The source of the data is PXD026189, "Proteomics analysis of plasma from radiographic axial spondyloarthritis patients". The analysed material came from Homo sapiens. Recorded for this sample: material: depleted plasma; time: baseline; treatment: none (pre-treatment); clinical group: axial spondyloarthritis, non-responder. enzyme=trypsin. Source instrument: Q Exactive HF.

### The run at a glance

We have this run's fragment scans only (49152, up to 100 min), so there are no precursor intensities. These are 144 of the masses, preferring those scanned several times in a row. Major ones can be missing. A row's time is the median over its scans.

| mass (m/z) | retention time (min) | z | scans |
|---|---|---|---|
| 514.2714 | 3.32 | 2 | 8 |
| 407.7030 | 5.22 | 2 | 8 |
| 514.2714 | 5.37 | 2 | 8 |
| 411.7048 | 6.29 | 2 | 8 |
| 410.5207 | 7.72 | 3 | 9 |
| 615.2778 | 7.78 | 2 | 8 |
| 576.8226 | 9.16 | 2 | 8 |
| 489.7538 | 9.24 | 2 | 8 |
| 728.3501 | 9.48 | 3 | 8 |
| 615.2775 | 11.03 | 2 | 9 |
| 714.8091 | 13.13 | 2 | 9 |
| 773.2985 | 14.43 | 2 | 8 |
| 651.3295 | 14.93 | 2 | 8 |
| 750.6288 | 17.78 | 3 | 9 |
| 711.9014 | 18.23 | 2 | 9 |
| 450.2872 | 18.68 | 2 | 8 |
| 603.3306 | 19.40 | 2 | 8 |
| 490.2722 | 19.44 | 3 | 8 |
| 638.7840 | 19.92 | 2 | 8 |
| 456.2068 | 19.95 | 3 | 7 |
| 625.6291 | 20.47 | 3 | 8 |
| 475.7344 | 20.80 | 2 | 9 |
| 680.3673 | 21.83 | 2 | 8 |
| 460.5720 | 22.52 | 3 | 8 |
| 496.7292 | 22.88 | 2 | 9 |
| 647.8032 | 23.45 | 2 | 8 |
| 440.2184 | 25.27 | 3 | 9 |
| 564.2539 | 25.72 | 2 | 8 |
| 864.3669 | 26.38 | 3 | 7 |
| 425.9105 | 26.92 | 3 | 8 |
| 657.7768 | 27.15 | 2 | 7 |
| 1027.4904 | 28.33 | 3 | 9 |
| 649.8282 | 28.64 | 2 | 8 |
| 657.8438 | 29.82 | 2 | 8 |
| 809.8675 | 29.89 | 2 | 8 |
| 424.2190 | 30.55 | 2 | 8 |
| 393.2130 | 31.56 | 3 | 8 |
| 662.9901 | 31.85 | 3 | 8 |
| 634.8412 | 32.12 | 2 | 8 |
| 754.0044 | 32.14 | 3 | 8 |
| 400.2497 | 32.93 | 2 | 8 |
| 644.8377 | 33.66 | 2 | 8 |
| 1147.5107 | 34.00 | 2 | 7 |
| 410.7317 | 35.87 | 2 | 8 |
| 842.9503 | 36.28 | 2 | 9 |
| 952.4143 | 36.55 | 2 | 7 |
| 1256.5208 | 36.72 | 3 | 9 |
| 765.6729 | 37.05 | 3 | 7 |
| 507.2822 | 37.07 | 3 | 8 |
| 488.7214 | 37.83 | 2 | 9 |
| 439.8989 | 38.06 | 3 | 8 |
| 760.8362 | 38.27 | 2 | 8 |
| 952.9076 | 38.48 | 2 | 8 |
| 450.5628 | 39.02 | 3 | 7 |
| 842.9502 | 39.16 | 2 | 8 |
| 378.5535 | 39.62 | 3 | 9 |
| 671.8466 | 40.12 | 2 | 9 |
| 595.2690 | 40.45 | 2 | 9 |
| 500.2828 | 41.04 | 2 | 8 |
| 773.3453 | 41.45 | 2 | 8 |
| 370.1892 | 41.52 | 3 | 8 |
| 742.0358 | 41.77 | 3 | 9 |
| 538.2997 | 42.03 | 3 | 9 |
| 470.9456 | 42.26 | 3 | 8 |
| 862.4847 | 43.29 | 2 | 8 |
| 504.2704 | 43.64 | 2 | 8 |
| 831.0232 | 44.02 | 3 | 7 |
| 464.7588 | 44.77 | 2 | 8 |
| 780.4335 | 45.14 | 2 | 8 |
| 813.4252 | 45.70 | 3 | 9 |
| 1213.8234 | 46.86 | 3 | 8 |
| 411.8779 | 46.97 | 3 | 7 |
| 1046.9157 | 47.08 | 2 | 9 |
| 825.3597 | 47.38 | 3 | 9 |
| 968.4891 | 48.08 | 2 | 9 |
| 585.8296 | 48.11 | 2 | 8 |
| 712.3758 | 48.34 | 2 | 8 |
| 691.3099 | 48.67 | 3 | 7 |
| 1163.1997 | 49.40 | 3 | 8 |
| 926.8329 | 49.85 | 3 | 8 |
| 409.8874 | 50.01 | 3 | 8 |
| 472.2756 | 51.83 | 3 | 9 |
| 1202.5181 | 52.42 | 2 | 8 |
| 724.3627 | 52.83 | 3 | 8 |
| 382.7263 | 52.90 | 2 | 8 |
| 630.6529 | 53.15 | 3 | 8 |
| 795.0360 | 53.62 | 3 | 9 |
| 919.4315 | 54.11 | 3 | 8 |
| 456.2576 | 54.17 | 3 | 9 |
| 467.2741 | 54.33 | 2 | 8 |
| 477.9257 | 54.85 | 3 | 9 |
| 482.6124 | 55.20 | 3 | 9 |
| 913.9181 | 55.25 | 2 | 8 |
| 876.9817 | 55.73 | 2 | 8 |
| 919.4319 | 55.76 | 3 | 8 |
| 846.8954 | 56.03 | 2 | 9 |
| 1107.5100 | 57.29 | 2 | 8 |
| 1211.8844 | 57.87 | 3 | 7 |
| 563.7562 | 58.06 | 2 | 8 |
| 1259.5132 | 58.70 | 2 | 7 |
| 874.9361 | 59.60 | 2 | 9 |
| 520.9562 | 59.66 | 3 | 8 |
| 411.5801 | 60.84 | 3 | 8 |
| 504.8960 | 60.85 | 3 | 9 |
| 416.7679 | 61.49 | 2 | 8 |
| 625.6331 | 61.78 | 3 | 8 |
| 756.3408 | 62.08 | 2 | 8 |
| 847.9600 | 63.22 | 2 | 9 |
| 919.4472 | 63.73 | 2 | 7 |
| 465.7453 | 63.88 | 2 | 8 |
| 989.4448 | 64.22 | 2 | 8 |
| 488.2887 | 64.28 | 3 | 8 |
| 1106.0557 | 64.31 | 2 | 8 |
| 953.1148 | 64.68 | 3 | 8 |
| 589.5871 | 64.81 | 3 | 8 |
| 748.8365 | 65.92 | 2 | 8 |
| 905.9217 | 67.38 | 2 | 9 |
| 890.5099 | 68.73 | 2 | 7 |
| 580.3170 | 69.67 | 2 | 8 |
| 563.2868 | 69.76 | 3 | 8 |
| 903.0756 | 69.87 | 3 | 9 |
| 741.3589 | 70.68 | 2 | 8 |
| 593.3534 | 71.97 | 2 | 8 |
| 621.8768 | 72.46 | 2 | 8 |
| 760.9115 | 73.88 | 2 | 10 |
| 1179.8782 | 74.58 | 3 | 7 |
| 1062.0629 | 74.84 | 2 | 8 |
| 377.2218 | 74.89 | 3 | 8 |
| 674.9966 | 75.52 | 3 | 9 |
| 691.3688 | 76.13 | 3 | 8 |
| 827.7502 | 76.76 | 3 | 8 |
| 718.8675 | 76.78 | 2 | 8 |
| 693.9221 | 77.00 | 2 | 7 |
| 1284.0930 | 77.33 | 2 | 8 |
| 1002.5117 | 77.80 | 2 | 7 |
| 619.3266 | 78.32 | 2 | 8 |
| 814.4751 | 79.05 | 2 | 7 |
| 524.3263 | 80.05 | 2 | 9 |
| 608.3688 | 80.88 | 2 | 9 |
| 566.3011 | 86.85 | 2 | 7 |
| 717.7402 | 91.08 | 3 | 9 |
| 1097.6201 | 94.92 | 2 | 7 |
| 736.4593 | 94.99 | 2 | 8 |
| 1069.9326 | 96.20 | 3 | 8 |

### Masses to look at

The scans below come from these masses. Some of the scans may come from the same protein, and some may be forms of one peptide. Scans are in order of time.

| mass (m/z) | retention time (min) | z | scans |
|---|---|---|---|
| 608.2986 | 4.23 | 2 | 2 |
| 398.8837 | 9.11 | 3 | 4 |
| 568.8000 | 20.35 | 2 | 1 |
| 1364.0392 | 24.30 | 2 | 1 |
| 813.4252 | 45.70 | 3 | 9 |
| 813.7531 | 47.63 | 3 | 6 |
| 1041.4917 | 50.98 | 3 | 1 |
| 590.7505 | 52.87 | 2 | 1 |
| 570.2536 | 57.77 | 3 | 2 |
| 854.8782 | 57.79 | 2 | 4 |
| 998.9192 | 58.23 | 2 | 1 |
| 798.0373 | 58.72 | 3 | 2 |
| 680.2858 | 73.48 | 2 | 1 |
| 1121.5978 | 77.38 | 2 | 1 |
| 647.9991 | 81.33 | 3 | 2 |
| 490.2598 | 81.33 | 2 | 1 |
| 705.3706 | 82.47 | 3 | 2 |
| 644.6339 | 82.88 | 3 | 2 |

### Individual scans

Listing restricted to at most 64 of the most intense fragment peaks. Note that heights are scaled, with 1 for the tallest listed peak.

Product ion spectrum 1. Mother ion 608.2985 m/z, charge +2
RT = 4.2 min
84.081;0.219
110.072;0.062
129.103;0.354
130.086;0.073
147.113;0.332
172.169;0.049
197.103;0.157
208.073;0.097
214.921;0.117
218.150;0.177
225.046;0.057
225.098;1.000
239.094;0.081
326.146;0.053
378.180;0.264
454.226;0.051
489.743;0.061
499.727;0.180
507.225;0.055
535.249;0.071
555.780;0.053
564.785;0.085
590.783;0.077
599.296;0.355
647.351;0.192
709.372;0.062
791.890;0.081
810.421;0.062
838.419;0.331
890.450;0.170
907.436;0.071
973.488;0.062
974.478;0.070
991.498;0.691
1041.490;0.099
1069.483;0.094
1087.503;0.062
Putative peptide: SHTNRLEC(cam)AK
Certainty: near certain
From: Extracellular matrix protein 1 (ECM1, Q16610)
Fragment matches: 225.10 is b2; 991.50 is y8; 599.30 is prec-H2O++; 129.10 is y1-H2O; 147.11 is y1; 838.42 is b7; 378.18 is y3; 84.08 is immonium K-NH3; 499.73 is b8++; 218.15 is y2; 890.45 is y7; 197.10 is a2; 1041.49 is a9; 1069.48 is b9; 564.79 is y9++; 130.09 is y1-NH3; 535.25 is b9++; 974.48 is y8-NH3; 110.07 is immonium H; 973.49 is y8-H2O; 709.37 is b6; 810.42 is a7; 507.23 is y4; 555.78 is y9-H2O++; 326.15 is b3

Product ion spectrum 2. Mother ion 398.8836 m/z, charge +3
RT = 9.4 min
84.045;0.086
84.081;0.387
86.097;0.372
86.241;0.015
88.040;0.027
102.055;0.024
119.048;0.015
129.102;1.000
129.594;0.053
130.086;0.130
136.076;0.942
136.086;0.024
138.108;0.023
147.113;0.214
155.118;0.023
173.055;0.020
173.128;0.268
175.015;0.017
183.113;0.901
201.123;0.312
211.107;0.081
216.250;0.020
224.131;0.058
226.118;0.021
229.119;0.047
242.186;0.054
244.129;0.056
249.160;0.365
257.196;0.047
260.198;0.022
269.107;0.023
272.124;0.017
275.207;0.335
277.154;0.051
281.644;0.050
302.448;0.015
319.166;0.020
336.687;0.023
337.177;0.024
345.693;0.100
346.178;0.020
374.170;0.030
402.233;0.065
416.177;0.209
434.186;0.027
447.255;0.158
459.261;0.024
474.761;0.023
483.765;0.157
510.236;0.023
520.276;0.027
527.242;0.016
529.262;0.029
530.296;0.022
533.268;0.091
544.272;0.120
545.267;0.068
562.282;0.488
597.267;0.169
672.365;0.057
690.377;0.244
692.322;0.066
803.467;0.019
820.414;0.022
Putative peptide: EVYIKN(deam)GDKK
Certainty: near certain
From: Complement factor B (CFB, P00751)
Fragment matches: 129.10 is y1-H2O; 136.08 is immonium Y; 562.28 is y5; 84.08 is immonium K-NH3; 86.10 is immonium L/I; 249.16 is internal YI-CO; 275.21 is y2; 201.12 is a2; 690.38 is y6; 147.11 is y1; 416.18 is internal KN(deam)GD; 447.26 is y4; 483.77 is y8++; 130.09 is y1-NH3; 544.27 is y5-H2O; 345.69 is y6++; 84.05 is immonium E-H2O; 211.11 is b2-H2O; 402.23 is y7++; 224.13 is y4++; 672.37 is y6-H2O; 244.13 is internal KN(deam); 242.19 is internal IK; 129.59 is y2-NH3++; 277.15 is internal YI; 281.64 is y5++; 229.12 is b2; 257.20 is y2-H2O; 374.17 is b3-H2O; 520.28 is internal YIKN(deam); 88.04 is immonium D; 337.18 is y6-NH3++; 102.06 is a1; 138.11 is y2++; 336.69 is y6-H2O++; 474.76 is y8-H2O++; 173.06 is internal N(deam)G; 803.47 is y7

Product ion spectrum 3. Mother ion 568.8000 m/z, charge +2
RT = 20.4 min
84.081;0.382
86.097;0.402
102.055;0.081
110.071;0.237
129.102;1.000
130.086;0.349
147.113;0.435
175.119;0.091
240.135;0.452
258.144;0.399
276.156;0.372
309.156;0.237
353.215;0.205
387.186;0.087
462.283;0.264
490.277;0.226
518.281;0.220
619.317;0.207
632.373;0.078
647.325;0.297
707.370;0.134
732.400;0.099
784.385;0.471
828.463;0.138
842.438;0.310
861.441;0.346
Putative peptide: LKQ(-nh3)HLEEEK
Certainty: likely
From: Cell cycle progression protein 1 (CCPG1, Q9ULG6), if the peptide is right
Fragment matches: 129.10 is y1-H2O; 784.39 is y6; 240.14 is internal KQ(-nh3); 147.11 is y1; 86.10 is immonium L/I; 258.14 is y2-H2O; 84.08 is immonium K-NH3; 276.16 is y2; 130.09 is y1-NH3; 861.44 is b7; 647.33 is y5; 462.28 is a4; 110.07 is immonium H; 490.28 is b4; 353.22 is b3; 732.40 is b6; 387.19 is y3-H2O; 102.06 is immonium E

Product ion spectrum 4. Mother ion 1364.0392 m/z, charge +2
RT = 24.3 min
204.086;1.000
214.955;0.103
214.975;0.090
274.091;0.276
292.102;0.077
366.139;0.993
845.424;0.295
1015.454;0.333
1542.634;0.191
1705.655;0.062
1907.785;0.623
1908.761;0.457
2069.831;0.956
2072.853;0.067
Putative peptide: no confident match

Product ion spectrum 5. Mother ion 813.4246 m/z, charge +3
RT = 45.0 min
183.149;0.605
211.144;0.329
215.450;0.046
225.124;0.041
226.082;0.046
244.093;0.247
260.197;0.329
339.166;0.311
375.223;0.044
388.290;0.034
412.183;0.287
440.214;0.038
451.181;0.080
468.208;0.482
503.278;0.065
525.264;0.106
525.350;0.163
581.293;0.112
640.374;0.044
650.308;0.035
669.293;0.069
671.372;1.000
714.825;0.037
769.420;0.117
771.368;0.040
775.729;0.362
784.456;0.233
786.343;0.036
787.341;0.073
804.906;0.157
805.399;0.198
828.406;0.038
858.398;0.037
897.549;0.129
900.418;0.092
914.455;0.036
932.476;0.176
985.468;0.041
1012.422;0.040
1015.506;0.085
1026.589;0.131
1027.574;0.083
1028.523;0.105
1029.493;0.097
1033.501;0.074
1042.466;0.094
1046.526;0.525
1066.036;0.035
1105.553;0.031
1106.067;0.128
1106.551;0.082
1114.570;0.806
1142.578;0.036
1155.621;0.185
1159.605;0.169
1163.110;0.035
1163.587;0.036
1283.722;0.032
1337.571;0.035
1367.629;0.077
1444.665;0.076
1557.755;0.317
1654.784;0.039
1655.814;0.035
Putative peptide: LPPTTTC(cam)QQQKEELLPAQDIK
Certainty: near certain
From: Complement factor B (CFB, P00751)
Fragment matches: 671.37 is y6; 1114.57 is y19++; 183.15 is a2; 775.73 is y20+++; 211.14 is b2; 260.20 is y2; 412.18 is internal PAQD; 244.09 is internal QD; 784.46 is y7; 1155.62 is y10; 1026.59 is y9; 897.55 is y8; 1106.07 is y19-NH3++; 525.26 is internal PAQDI; 1015.51 is y17++; 503.28 is y4; 375.22 is y3; 771.37 is b7; 1654.78 is b14; 914.46 is y15++; 1066.04 is y18++; 1163.11 is y20++; 1283.72 is y11; 1105.55 is y19-H2O++

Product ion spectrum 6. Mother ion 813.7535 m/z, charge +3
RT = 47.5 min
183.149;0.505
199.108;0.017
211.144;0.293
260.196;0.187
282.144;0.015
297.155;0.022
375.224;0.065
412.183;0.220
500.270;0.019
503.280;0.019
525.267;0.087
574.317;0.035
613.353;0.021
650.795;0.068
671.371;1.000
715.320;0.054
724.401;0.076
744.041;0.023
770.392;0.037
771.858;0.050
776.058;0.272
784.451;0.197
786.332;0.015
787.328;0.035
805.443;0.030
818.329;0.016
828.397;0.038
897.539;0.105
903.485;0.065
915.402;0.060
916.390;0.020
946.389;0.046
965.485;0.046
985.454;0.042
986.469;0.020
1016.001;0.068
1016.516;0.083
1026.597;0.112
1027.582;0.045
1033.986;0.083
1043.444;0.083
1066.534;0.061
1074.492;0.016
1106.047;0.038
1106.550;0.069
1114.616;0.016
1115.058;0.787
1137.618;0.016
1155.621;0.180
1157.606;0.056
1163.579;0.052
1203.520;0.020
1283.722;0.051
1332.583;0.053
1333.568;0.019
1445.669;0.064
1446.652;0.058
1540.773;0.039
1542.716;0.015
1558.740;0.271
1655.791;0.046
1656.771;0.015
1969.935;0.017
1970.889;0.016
Putative peptide: LPPTTTC(cam)Q(deam)QQKEELLPAQDIK
Certainty: long shot
Other contenders: LPPTTTC(cam)QQ(deam)QKEELLPAQDIK (long shot); LPPTTTC(cam)QQQ(deam)KEELLPAQDIK (long shot)
The peaks do not settle the modification site.
From: Complement factor B (CFB, P00751)
Fragment matches, taking the likeliest candidate: 671.37 is y6; 1115.06 is y19++; 183.15 is a2; 211.14 is b2; 776.06 is y20+++; 412.18 is internal PAQD; 784.45 is y7; 260.20 is y2; 1155.62 is y10; 1026.60 is y9; 897.54 is y8; 525.27 is internal PAQDI; 1106.55 is y19-NH3++; 1016.00 is y17++; 375.22 is y3; 1066.53 is y18++; 1163.58 is y20++; 1283.72 is y11; 771.86 is b13++; 1655.79 is b14; 965.49 is y16++; 828.40 is b14++; 1106.05 is y19-H2O++; 574.32 is y5; 297.16 is internal PAQ; 503.28 is y4; 500.27 is internal KEEL; 199.11 is internal PT; 1137.62 is y10-H2O; 1542.72 is b13

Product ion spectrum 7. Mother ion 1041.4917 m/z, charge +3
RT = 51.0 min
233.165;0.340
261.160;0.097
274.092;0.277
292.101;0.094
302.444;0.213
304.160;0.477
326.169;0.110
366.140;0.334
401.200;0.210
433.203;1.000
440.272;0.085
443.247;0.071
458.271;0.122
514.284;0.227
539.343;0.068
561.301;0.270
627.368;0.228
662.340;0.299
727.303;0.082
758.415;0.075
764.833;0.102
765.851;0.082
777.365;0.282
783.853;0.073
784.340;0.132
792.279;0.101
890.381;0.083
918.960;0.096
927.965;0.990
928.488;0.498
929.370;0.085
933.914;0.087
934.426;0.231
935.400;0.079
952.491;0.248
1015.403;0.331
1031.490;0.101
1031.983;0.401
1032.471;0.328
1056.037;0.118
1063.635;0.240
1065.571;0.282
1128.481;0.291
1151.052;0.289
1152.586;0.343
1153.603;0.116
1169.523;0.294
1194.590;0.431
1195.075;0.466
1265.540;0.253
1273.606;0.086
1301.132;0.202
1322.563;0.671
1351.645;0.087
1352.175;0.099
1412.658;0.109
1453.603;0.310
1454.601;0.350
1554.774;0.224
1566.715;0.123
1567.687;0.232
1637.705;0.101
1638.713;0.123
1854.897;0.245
Putative peptide: FLC(cam)TGGVSPYADPNTC(triox)RGDSGGPLIVHKR
Certainty: long shot
From: Complement factor B (CFB, P00751), if the peptide is right
Fragment matches: 927.97 is y17++; 1194.59 is y22++; 233.17 is a2; 1151.05 is y21++; 1854.90 is y17; 1063.64 is y10; 1301.13 is y25++; 261.16 is b2; 918.96 is y17-H2O++; 1351.65 is y26++; 440.27 is y3; 935.40 is b17-H2O++; 539.34 is y4

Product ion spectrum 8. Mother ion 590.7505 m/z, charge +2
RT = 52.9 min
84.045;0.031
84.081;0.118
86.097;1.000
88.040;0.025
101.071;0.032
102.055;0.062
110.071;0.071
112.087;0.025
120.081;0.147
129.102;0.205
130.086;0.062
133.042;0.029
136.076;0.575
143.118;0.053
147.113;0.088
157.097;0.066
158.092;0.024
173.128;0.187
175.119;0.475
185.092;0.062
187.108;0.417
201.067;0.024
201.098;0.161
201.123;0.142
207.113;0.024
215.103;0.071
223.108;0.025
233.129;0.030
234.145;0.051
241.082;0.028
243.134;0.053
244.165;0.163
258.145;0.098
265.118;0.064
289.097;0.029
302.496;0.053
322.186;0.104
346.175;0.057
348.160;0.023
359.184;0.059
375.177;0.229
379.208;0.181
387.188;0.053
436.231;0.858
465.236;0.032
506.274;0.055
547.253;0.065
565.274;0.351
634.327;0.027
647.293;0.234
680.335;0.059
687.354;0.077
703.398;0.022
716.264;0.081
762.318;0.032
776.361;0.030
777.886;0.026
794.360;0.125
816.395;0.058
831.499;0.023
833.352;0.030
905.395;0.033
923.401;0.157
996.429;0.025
Putative peptide: SPYADPNTC(cam)R
Certainty: long shot
From: Complement factor B (CFB, P00751), if the peptide is right
Fragment matches: 136.08 is immonium Y; 175.12 is y1; 647.29 is y5; 157.10 is a2; 185.09 is b2; 762.32 is y6; 833.35 is y7; 133.04 is immonium C(cam); 996.43 is y8; 88.04 is immonium D; 112.09 is immonium R-NH3; 158.09 is y1-NH3; 348.16 is b3

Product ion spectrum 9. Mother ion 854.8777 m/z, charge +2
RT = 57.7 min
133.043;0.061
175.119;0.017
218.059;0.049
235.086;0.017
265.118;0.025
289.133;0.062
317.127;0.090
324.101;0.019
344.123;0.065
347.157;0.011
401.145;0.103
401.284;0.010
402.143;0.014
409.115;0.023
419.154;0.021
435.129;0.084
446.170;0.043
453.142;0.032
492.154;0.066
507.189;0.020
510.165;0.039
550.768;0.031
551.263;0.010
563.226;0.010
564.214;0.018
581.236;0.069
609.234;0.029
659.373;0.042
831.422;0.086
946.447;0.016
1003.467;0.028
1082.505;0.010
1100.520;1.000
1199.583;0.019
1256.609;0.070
Putative peptide: EYC(cam)GVPGDGDEELLR
Certainty: near certain
From: Protein AMBP (AMBP, P02760)
Fragment matches: 1100.52 is y10; 317.13 is internal C(cam)GV; 831.42 is y7; 435.13 is b3-H2O; 1256.61 is y12; 581.24 is a5; 492.15 is b4-H2O; 133.04 is immonium C(cam); 218.06 is internal C(cam)G; 659.37 is y5; 510.17 is b4; 453.14 is b3; 550.77 is y10++; 609.23 is b5; 1003.47 is y9; 265.12 is a2; 324.10 is internal YC(cam); 1199.58 is y11; 175.12 is y1; 946.45 is y8; 1082.51 is y10-H2O; 401.28 is y3

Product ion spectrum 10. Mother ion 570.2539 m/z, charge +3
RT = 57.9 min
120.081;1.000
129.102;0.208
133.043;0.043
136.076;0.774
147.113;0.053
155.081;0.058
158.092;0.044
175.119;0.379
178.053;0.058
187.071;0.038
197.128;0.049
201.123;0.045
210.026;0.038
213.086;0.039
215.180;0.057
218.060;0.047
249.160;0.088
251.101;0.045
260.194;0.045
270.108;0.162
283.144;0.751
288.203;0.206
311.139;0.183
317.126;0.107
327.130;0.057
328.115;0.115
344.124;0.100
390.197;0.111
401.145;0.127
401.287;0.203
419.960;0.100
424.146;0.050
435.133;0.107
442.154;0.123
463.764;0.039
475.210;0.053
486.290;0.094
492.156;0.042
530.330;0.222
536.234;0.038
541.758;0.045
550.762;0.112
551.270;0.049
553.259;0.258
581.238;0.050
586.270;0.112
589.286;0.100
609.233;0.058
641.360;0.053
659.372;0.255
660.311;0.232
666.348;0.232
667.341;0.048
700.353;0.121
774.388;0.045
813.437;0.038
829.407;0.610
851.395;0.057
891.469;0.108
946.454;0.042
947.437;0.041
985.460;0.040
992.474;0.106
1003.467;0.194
Same neutral mass as scan 9, at another charge and at about the same time. Shared peaks include that scan's b5, y1, y3, y5, y8, y9 and y10++.
Putative peptide: EYC(cam)GVPGDGDEELLR
Certainty: near certain
From: Protein AMBP (AMBP, P02760)
Fragment matches: 136.08 is immonium Y; 175.12 is y1; 659.37 is y5; 530.33 is y4; 288.20 is y2; 401.29 is y3; 1003.47 is y9; 270.11 is internal PGD; 442.15 is internal PGDGD; 550.76 is y10++; 435.13 is b3-H2O; 317.13 is internal C(cam)GV; 609.23 is b5; 327.13 is internal PGDG; 641.36 is y5-H2O; 581.24 is a5; 541.76 is y10-H2O++; 158.09 is y1-NH3; 133.04 is immonium C(cam); 946.45 is y8; 492.16 is b4-H2O; 985.46 is y9-H2O

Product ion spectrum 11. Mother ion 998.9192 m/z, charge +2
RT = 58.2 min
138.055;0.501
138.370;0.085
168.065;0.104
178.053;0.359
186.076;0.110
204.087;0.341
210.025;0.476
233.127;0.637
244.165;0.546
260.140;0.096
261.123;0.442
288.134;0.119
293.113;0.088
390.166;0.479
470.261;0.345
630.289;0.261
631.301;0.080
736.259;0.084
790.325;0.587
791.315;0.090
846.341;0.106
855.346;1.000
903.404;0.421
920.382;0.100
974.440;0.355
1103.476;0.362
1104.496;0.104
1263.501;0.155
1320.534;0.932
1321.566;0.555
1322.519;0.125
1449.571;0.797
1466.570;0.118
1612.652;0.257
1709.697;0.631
Putative peptide: WTPYQ(deam)GC(cam)EALC(cam)C(cam)PEPK
Certainty: near certain
From: C4b-binding protein alpha chain (C4BPA, P04003)
Fragment matches: 855.35 is y14++; 1320.53 is y11; 1449.57 is y12; 233.13 is internal PY-CO; 1709.70 is y14; 790.33 is y6; 244.17 is y2; 390.17 is internal PYQ(deam); 261.12 is internal PY; 903.40 is y7; 1103.48 is y9; 974.44 is y8; 470.26 is y4; 630.29 is y5; 1612.65 is y13; 1263.50 is y10; 288.13 is b2; 846.34 is y14-H2O++; 260.14 is a2; 293.11 is internal YQ(deam); 736.26 is internal PYQ(deam)GC(cam)E

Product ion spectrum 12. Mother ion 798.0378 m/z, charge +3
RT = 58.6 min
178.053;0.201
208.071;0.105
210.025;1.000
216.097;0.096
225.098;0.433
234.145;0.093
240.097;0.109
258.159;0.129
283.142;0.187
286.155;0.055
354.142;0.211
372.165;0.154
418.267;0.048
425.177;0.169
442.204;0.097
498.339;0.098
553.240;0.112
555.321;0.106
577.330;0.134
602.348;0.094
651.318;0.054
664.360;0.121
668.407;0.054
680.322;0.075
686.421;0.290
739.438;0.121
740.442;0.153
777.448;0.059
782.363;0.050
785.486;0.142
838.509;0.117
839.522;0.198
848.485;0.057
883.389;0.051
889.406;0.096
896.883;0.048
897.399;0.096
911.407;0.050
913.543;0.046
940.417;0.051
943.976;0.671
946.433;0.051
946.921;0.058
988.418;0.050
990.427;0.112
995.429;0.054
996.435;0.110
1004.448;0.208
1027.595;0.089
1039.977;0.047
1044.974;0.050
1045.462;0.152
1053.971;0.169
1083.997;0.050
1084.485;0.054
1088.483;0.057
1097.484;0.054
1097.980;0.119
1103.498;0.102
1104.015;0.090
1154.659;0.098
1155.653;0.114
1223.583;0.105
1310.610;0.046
Putative peptide: unknown

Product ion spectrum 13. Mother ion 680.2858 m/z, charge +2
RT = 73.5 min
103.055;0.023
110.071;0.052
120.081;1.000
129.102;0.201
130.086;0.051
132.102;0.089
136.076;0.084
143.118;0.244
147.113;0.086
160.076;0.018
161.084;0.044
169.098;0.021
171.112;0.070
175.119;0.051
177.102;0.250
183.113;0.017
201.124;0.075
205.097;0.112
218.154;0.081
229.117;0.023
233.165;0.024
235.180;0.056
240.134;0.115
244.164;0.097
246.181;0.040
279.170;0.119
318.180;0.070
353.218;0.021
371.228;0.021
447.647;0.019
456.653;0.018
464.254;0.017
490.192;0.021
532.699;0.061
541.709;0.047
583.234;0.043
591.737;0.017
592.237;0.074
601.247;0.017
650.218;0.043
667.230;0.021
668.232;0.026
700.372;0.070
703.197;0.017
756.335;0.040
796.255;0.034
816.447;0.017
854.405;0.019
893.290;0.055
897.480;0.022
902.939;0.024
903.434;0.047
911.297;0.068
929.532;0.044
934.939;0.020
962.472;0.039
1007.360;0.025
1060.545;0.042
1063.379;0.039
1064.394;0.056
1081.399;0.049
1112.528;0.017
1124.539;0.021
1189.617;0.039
Putative peptide: EKLQDEDLGFL + an iron(III) ion in place of three protons (+52.911 Da) (site open)
Certainty: very likely
From: Complement factor B (CFB, P00751)
Fragment matches: 120.08 is immonium F; 177.10 is internal GF-CO; 143.12 is internal LG-CO; 279.17 is y2; 240.13 is b2-H2O; 205.10 is internal GF; 132.10 is y1; 201.12 is internal DL-CO; 171.11 is internal LG; 318.18 is y3-H2O; 911.30 is b7; 893.29 is b7-H2O; 1081.40 is b9; 1063.38 is b9-H2O; 1007.36 is b8-NH3; 229.12 is internal DL; 353.22 is b3-H2O; 667.23 is b5; 371.23 is b3

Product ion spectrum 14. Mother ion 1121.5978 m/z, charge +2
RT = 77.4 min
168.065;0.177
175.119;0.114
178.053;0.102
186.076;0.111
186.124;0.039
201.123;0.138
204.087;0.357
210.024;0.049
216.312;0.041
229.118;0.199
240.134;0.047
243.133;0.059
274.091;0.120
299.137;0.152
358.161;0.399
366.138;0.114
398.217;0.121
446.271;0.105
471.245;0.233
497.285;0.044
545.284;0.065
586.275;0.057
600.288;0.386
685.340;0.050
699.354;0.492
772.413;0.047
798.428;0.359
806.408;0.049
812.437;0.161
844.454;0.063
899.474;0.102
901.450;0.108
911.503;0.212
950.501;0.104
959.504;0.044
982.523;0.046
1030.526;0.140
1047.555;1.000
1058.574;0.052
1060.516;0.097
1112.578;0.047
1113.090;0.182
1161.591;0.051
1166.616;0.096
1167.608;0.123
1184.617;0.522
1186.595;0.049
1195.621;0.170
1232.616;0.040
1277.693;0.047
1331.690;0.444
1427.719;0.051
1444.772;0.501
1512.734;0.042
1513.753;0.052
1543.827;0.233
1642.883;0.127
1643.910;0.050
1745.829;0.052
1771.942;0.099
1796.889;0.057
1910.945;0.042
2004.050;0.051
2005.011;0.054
Putative peptide: DLEIEVVLFHPNYNINGKK
Certainty: near certain
From: Complement factor B (CFB, P00751)
Fragment matches: 1047.56 is y9; 1184.62 is y10; 1444.77 is y12; 699.35 is b6; 1331.69 is y11; 358.16 is b3; 600.29 is b5; 798.43 is b7; 1543.83 is y13; 471.25 is b4; 911.50 is b8; 229.12 is b2; 1113.09 is prec-NH3++; 1195.62 is b10; 1030.53 is y9-NH3; 201.12 is a2; 1642.88 is y14; 1167.61 is y10-NH3; 398.22 is internal LFH; 446.27 is y4; 950.50 is y8; 1771.94 is y15; 243.13 is internal LE; 1796.89 is b15; 1058.57 is b9; 1427.72 is y12-NH3; 772.41 is y13++; 1112.58 is prec-H2O++; 497.29 is internal VLFH; 1910.95 is b16; 186.12 is internal GK

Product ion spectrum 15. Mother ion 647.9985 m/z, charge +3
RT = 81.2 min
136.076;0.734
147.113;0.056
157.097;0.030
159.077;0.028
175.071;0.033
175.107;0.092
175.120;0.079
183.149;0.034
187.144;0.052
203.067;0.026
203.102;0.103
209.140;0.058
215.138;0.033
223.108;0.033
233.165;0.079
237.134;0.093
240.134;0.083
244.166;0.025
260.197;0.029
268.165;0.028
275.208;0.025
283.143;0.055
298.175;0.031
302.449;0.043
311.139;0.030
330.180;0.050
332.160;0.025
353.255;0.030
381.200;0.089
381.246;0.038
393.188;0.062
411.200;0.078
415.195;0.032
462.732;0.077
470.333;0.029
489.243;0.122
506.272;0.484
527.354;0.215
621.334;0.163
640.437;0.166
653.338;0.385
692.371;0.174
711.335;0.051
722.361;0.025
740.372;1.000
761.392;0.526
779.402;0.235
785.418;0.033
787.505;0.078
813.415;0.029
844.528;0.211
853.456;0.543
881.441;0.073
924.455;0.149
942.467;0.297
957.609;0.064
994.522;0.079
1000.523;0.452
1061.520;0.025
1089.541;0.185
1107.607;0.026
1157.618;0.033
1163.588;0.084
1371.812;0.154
Putative peptide: HVSSPLASYFLSFPYAR
Certainty: near certain
From: Phosphatidylinositol-glycan-specific phospholipase D (GPLD1, P80108)
Fragment matches: 740.37 is y6; 136.08 is immonium Y; 853.46 is y7; 761.39 is b8-H2O; 506.27 is y4; 1000.52 is y8; 653.34 is y5; 942.47 is b9; 779.40 is b8; 1089.54 is b10; 692.37 is b7; 621.33 is b6; 924.46 is b9-H2O; 489.24 is y4-NH3; 237.13 is b2; 381.20 is b8-H2O++; 1163.59 is y9; 175.12 is y1; 411.20 is b4; 462.73 is b9-H2O++; 393.19 is b4-H2O; 209.14 is a2; 283.14 is internal YF-CO; 175.07 is internal SS; 298.18 is internal SPL; 311.14 is internal YF; 159.08 is internal AS; 332.16 is internal SFP; 722.36 is y6-H2O
Looks chimeric with: DSITTWEILAVSM(ox)SDKK [z=3] - 147.11 is y1; 203.07 is b2; 275.21 is y2; 711.34 is y6; 881.44 is y8; 994.52 is y9; 1107.61 is y10

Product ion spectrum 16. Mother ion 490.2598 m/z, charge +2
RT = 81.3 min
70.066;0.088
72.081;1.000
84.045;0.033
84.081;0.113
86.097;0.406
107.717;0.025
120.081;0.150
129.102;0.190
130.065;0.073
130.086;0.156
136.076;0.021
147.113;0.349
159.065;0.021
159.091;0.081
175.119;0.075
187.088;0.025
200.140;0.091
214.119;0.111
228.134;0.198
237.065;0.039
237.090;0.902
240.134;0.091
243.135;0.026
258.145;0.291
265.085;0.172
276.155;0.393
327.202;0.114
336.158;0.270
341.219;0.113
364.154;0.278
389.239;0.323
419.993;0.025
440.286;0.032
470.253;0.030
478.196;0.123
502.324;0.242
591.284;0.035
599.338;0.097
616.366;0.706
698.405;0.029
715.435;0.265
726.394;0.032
Putative peptide: C(triox)LVNLIEK
Certainty: very likely
From: Complement factor B (CFB, P00751)
Fragment matches: 72.08 is immonium V; 237.09 is a2; 616.37 is y5; 86.10 is immonium L/I; 276.16 is y2; 147.11 is y1; 389.24 is y3; 258.15 is y2-H2O; 364.15 is b3; 336.16 is a3; 715.44 is y6; 502.32 is y4; 228.13 is internal NL; 129.10 is y1-H2O; 265.09 is b2; 130.09 is y1-NH3; 478.20 is b4; 327.20 is internal LVN; 84.08 is immonium K-NH3; 341.22 is internal NLI; 214.12 is internal VN; 599.34 is y5-NH3; 200.14 is internal NL-CO; 591.28 is b5; 84.05 is immonium E-H2O; 440.29 is internal LVNL; 698.41 is y6-NH3; 243.14 is internal IE

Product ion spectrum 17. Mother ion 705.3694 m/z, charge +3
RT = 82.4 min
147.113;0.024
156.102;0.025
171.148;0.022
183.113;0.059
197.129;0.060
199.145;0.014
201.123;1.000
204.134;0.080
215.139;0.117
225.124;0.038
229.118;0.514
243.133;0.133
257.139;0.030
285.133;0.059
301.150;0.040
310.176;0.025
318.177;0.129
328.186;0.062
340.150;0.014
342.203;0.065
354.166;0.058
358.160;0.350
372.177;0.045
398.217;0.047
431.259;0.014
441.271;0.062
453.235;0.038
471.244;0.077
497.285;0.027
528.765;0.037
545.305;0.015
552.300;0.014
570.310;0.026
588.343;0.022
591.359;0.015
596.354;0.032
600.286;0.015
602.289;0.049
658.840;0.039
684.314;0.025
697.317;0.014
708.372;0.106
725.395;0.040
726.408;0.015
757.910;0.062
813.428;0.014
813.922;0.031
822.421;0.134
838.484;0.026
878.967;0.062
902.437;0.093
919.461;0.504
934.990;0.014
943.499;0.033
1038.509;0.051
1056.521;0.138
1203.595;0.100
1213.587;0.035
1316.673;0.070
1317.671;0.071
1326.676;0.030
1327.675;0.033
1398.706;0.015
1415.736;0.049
Relative to scan 14, this peptide measures about 128.09 Da lighter. The peaks in common include that scan's b2, b3, b4 and b5. Moved by the same mass: that scan's y4 to 318.18 (y3 here), y9 to 919.46 (y8 here), y10 to 1056.52 (y9 here), y11 to 1203.60 (y10 here), y12 to 1316.67 (y11 here).
Putative peptide: DLEIEVVLFHPNYNINGK
Certainty: near certain
From: Complement factor B (CFB, P00751)
Fragment matches: 201.12 is a2; 229.12 is b2; 919.46 is y8; 358.16 is b3; 1056.52 is y9; 243.13 is internal LE; 318.18 is y3; 215.14 is internal LE-CO; 708.37 is y6; 1203.60 is y10; 902.44 is y8-NH3; 204.13 is y2; 471.24 is b4; 1317.67 is y11 M+1; 1316.67 is y11; 342.20 is internal IEV; 441.27 is internal IEVV; 878.97 is y15++; 757.91 is y13++; 328.19 is internal EVV; 285.13 is internal FH; 354.17 is internal EIE-H2O; 602.29 is internal PNYNI; 1415.74 is y12; 398.22 is internal LFH; 372.18 is internal EIE; 301.15 is y3-NH3; 658.84 is y11++; 225.12 is internal LE-H2O; 453.24 is b4-H2O; 528.77 is y9++; 943.50 is y16++; 813.92 is y14-NH3++; 257.14 is internal FH-CO; 497.29 is internal VLFH; 310.18 is internal EVV-H2O; 147.11 is y1; 171.15 is internal VV-CO; 1398.71 is y12-NH3; 600.29 is b5; 545.31 is y5; 431.26 is y4; 340.15 is b3-H2O; 199.15 is internal VV; 813.43 is y14-H2O++

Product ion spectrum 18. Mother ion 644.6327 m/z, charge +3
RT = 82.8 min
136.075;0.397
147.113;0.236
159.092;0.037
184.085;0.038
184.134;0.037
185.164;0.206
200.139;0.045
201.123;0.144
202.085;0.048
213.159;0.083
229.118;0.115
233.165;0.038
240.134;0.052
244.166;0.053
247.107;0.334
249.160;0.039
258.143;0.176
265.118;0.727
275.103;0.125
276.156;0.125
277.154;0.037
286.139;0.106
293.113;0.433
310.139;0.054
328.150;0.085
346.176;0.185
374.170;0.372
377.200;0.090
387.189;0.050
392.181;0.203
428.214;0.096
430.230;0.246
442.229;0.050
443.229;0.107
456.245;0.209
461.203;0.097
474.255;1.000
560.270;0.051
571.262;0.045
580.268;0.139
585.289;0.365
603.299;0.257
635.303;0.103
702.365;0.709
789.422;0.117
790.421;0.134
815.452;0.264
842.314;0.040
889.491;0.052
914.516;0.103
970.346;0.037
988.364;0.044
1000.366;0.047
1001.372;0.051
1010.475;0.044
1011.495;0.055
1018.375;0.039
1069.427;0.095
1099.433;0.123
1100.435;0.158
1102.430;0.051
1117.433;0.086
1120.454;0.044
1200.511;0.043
Putative peptide: unidentified

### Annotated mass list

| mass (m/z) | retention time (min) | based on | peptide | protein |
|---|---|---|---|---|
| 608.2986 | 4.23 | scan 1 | SHTNRLEC(cam)AK | ECM1 |
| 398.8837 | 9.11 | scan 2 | EVYIKN(deam)GDKK | CFB |
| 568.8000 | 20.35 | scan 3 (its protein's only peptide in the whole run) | LKQ(-nh3)HLEEEK (uncertain) | CCPG1, if the peptide is right (rests on one peptide) |
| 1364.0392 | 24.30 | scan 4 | unlabelled | - |
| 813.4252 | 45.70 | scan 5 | LPPTTTC(cam)QQQKEELLPAQDIK | CFB |
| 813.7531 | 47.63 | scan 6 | LPPTTTC(cam)Q(deam)QQKEELLPAQDIK (site uncertain) | CFB |
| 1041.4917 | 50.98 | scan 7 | FLC(cam)TGGVSPYADPNTC(triox)RGDSGGPLIVHKR (only a guess) | CFB, if the peptide is right |
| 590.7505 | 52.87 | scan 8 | SPYADPNTC(cam)R (only a guess) | CFB, if the peptide is right |
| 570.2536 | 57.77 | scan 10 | EYC(cam)GVPGDGDEELLR | AMBP |
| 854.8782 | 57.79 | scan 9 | EYC(cam)GVPGDGDEELLR | AMBP |
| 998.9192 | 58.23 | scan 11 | WTPYQ(deam)GC(cam)EALC(cam)C(cam)PEPK | C4BPA |
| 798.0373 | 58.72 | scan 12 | unlabelled | - |
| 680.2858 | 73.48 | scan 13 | EKLQDEDLGFL with an iron(III) ion in place of three protons (+52.911 Da) (unlocalised) | CFB |
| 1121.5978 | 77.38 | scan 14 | DLEIEVVLFHPNYNINGKK | CFB |
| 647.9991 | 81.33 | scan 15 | HVSSPLASYFLSFPYAR | GPLD1 |
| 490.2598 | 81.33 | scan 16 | C(triox)LVNLIEK | CFB |
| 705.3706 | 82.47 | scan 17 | DLEIEVVLFHPNYNINGK | CFB |
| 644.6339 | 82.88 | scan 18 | unlabelled | - |

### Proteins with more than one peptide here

- Scans 2, 5, 6, 13, 14, 16 and 17: 6 peptides of Complement factor B (CFB, P00751). These scans cover residues 292-299, 547-565, 609-629, 644-653 and 754-764 of its 764 residues. Scans 7 and 8 may belong here too.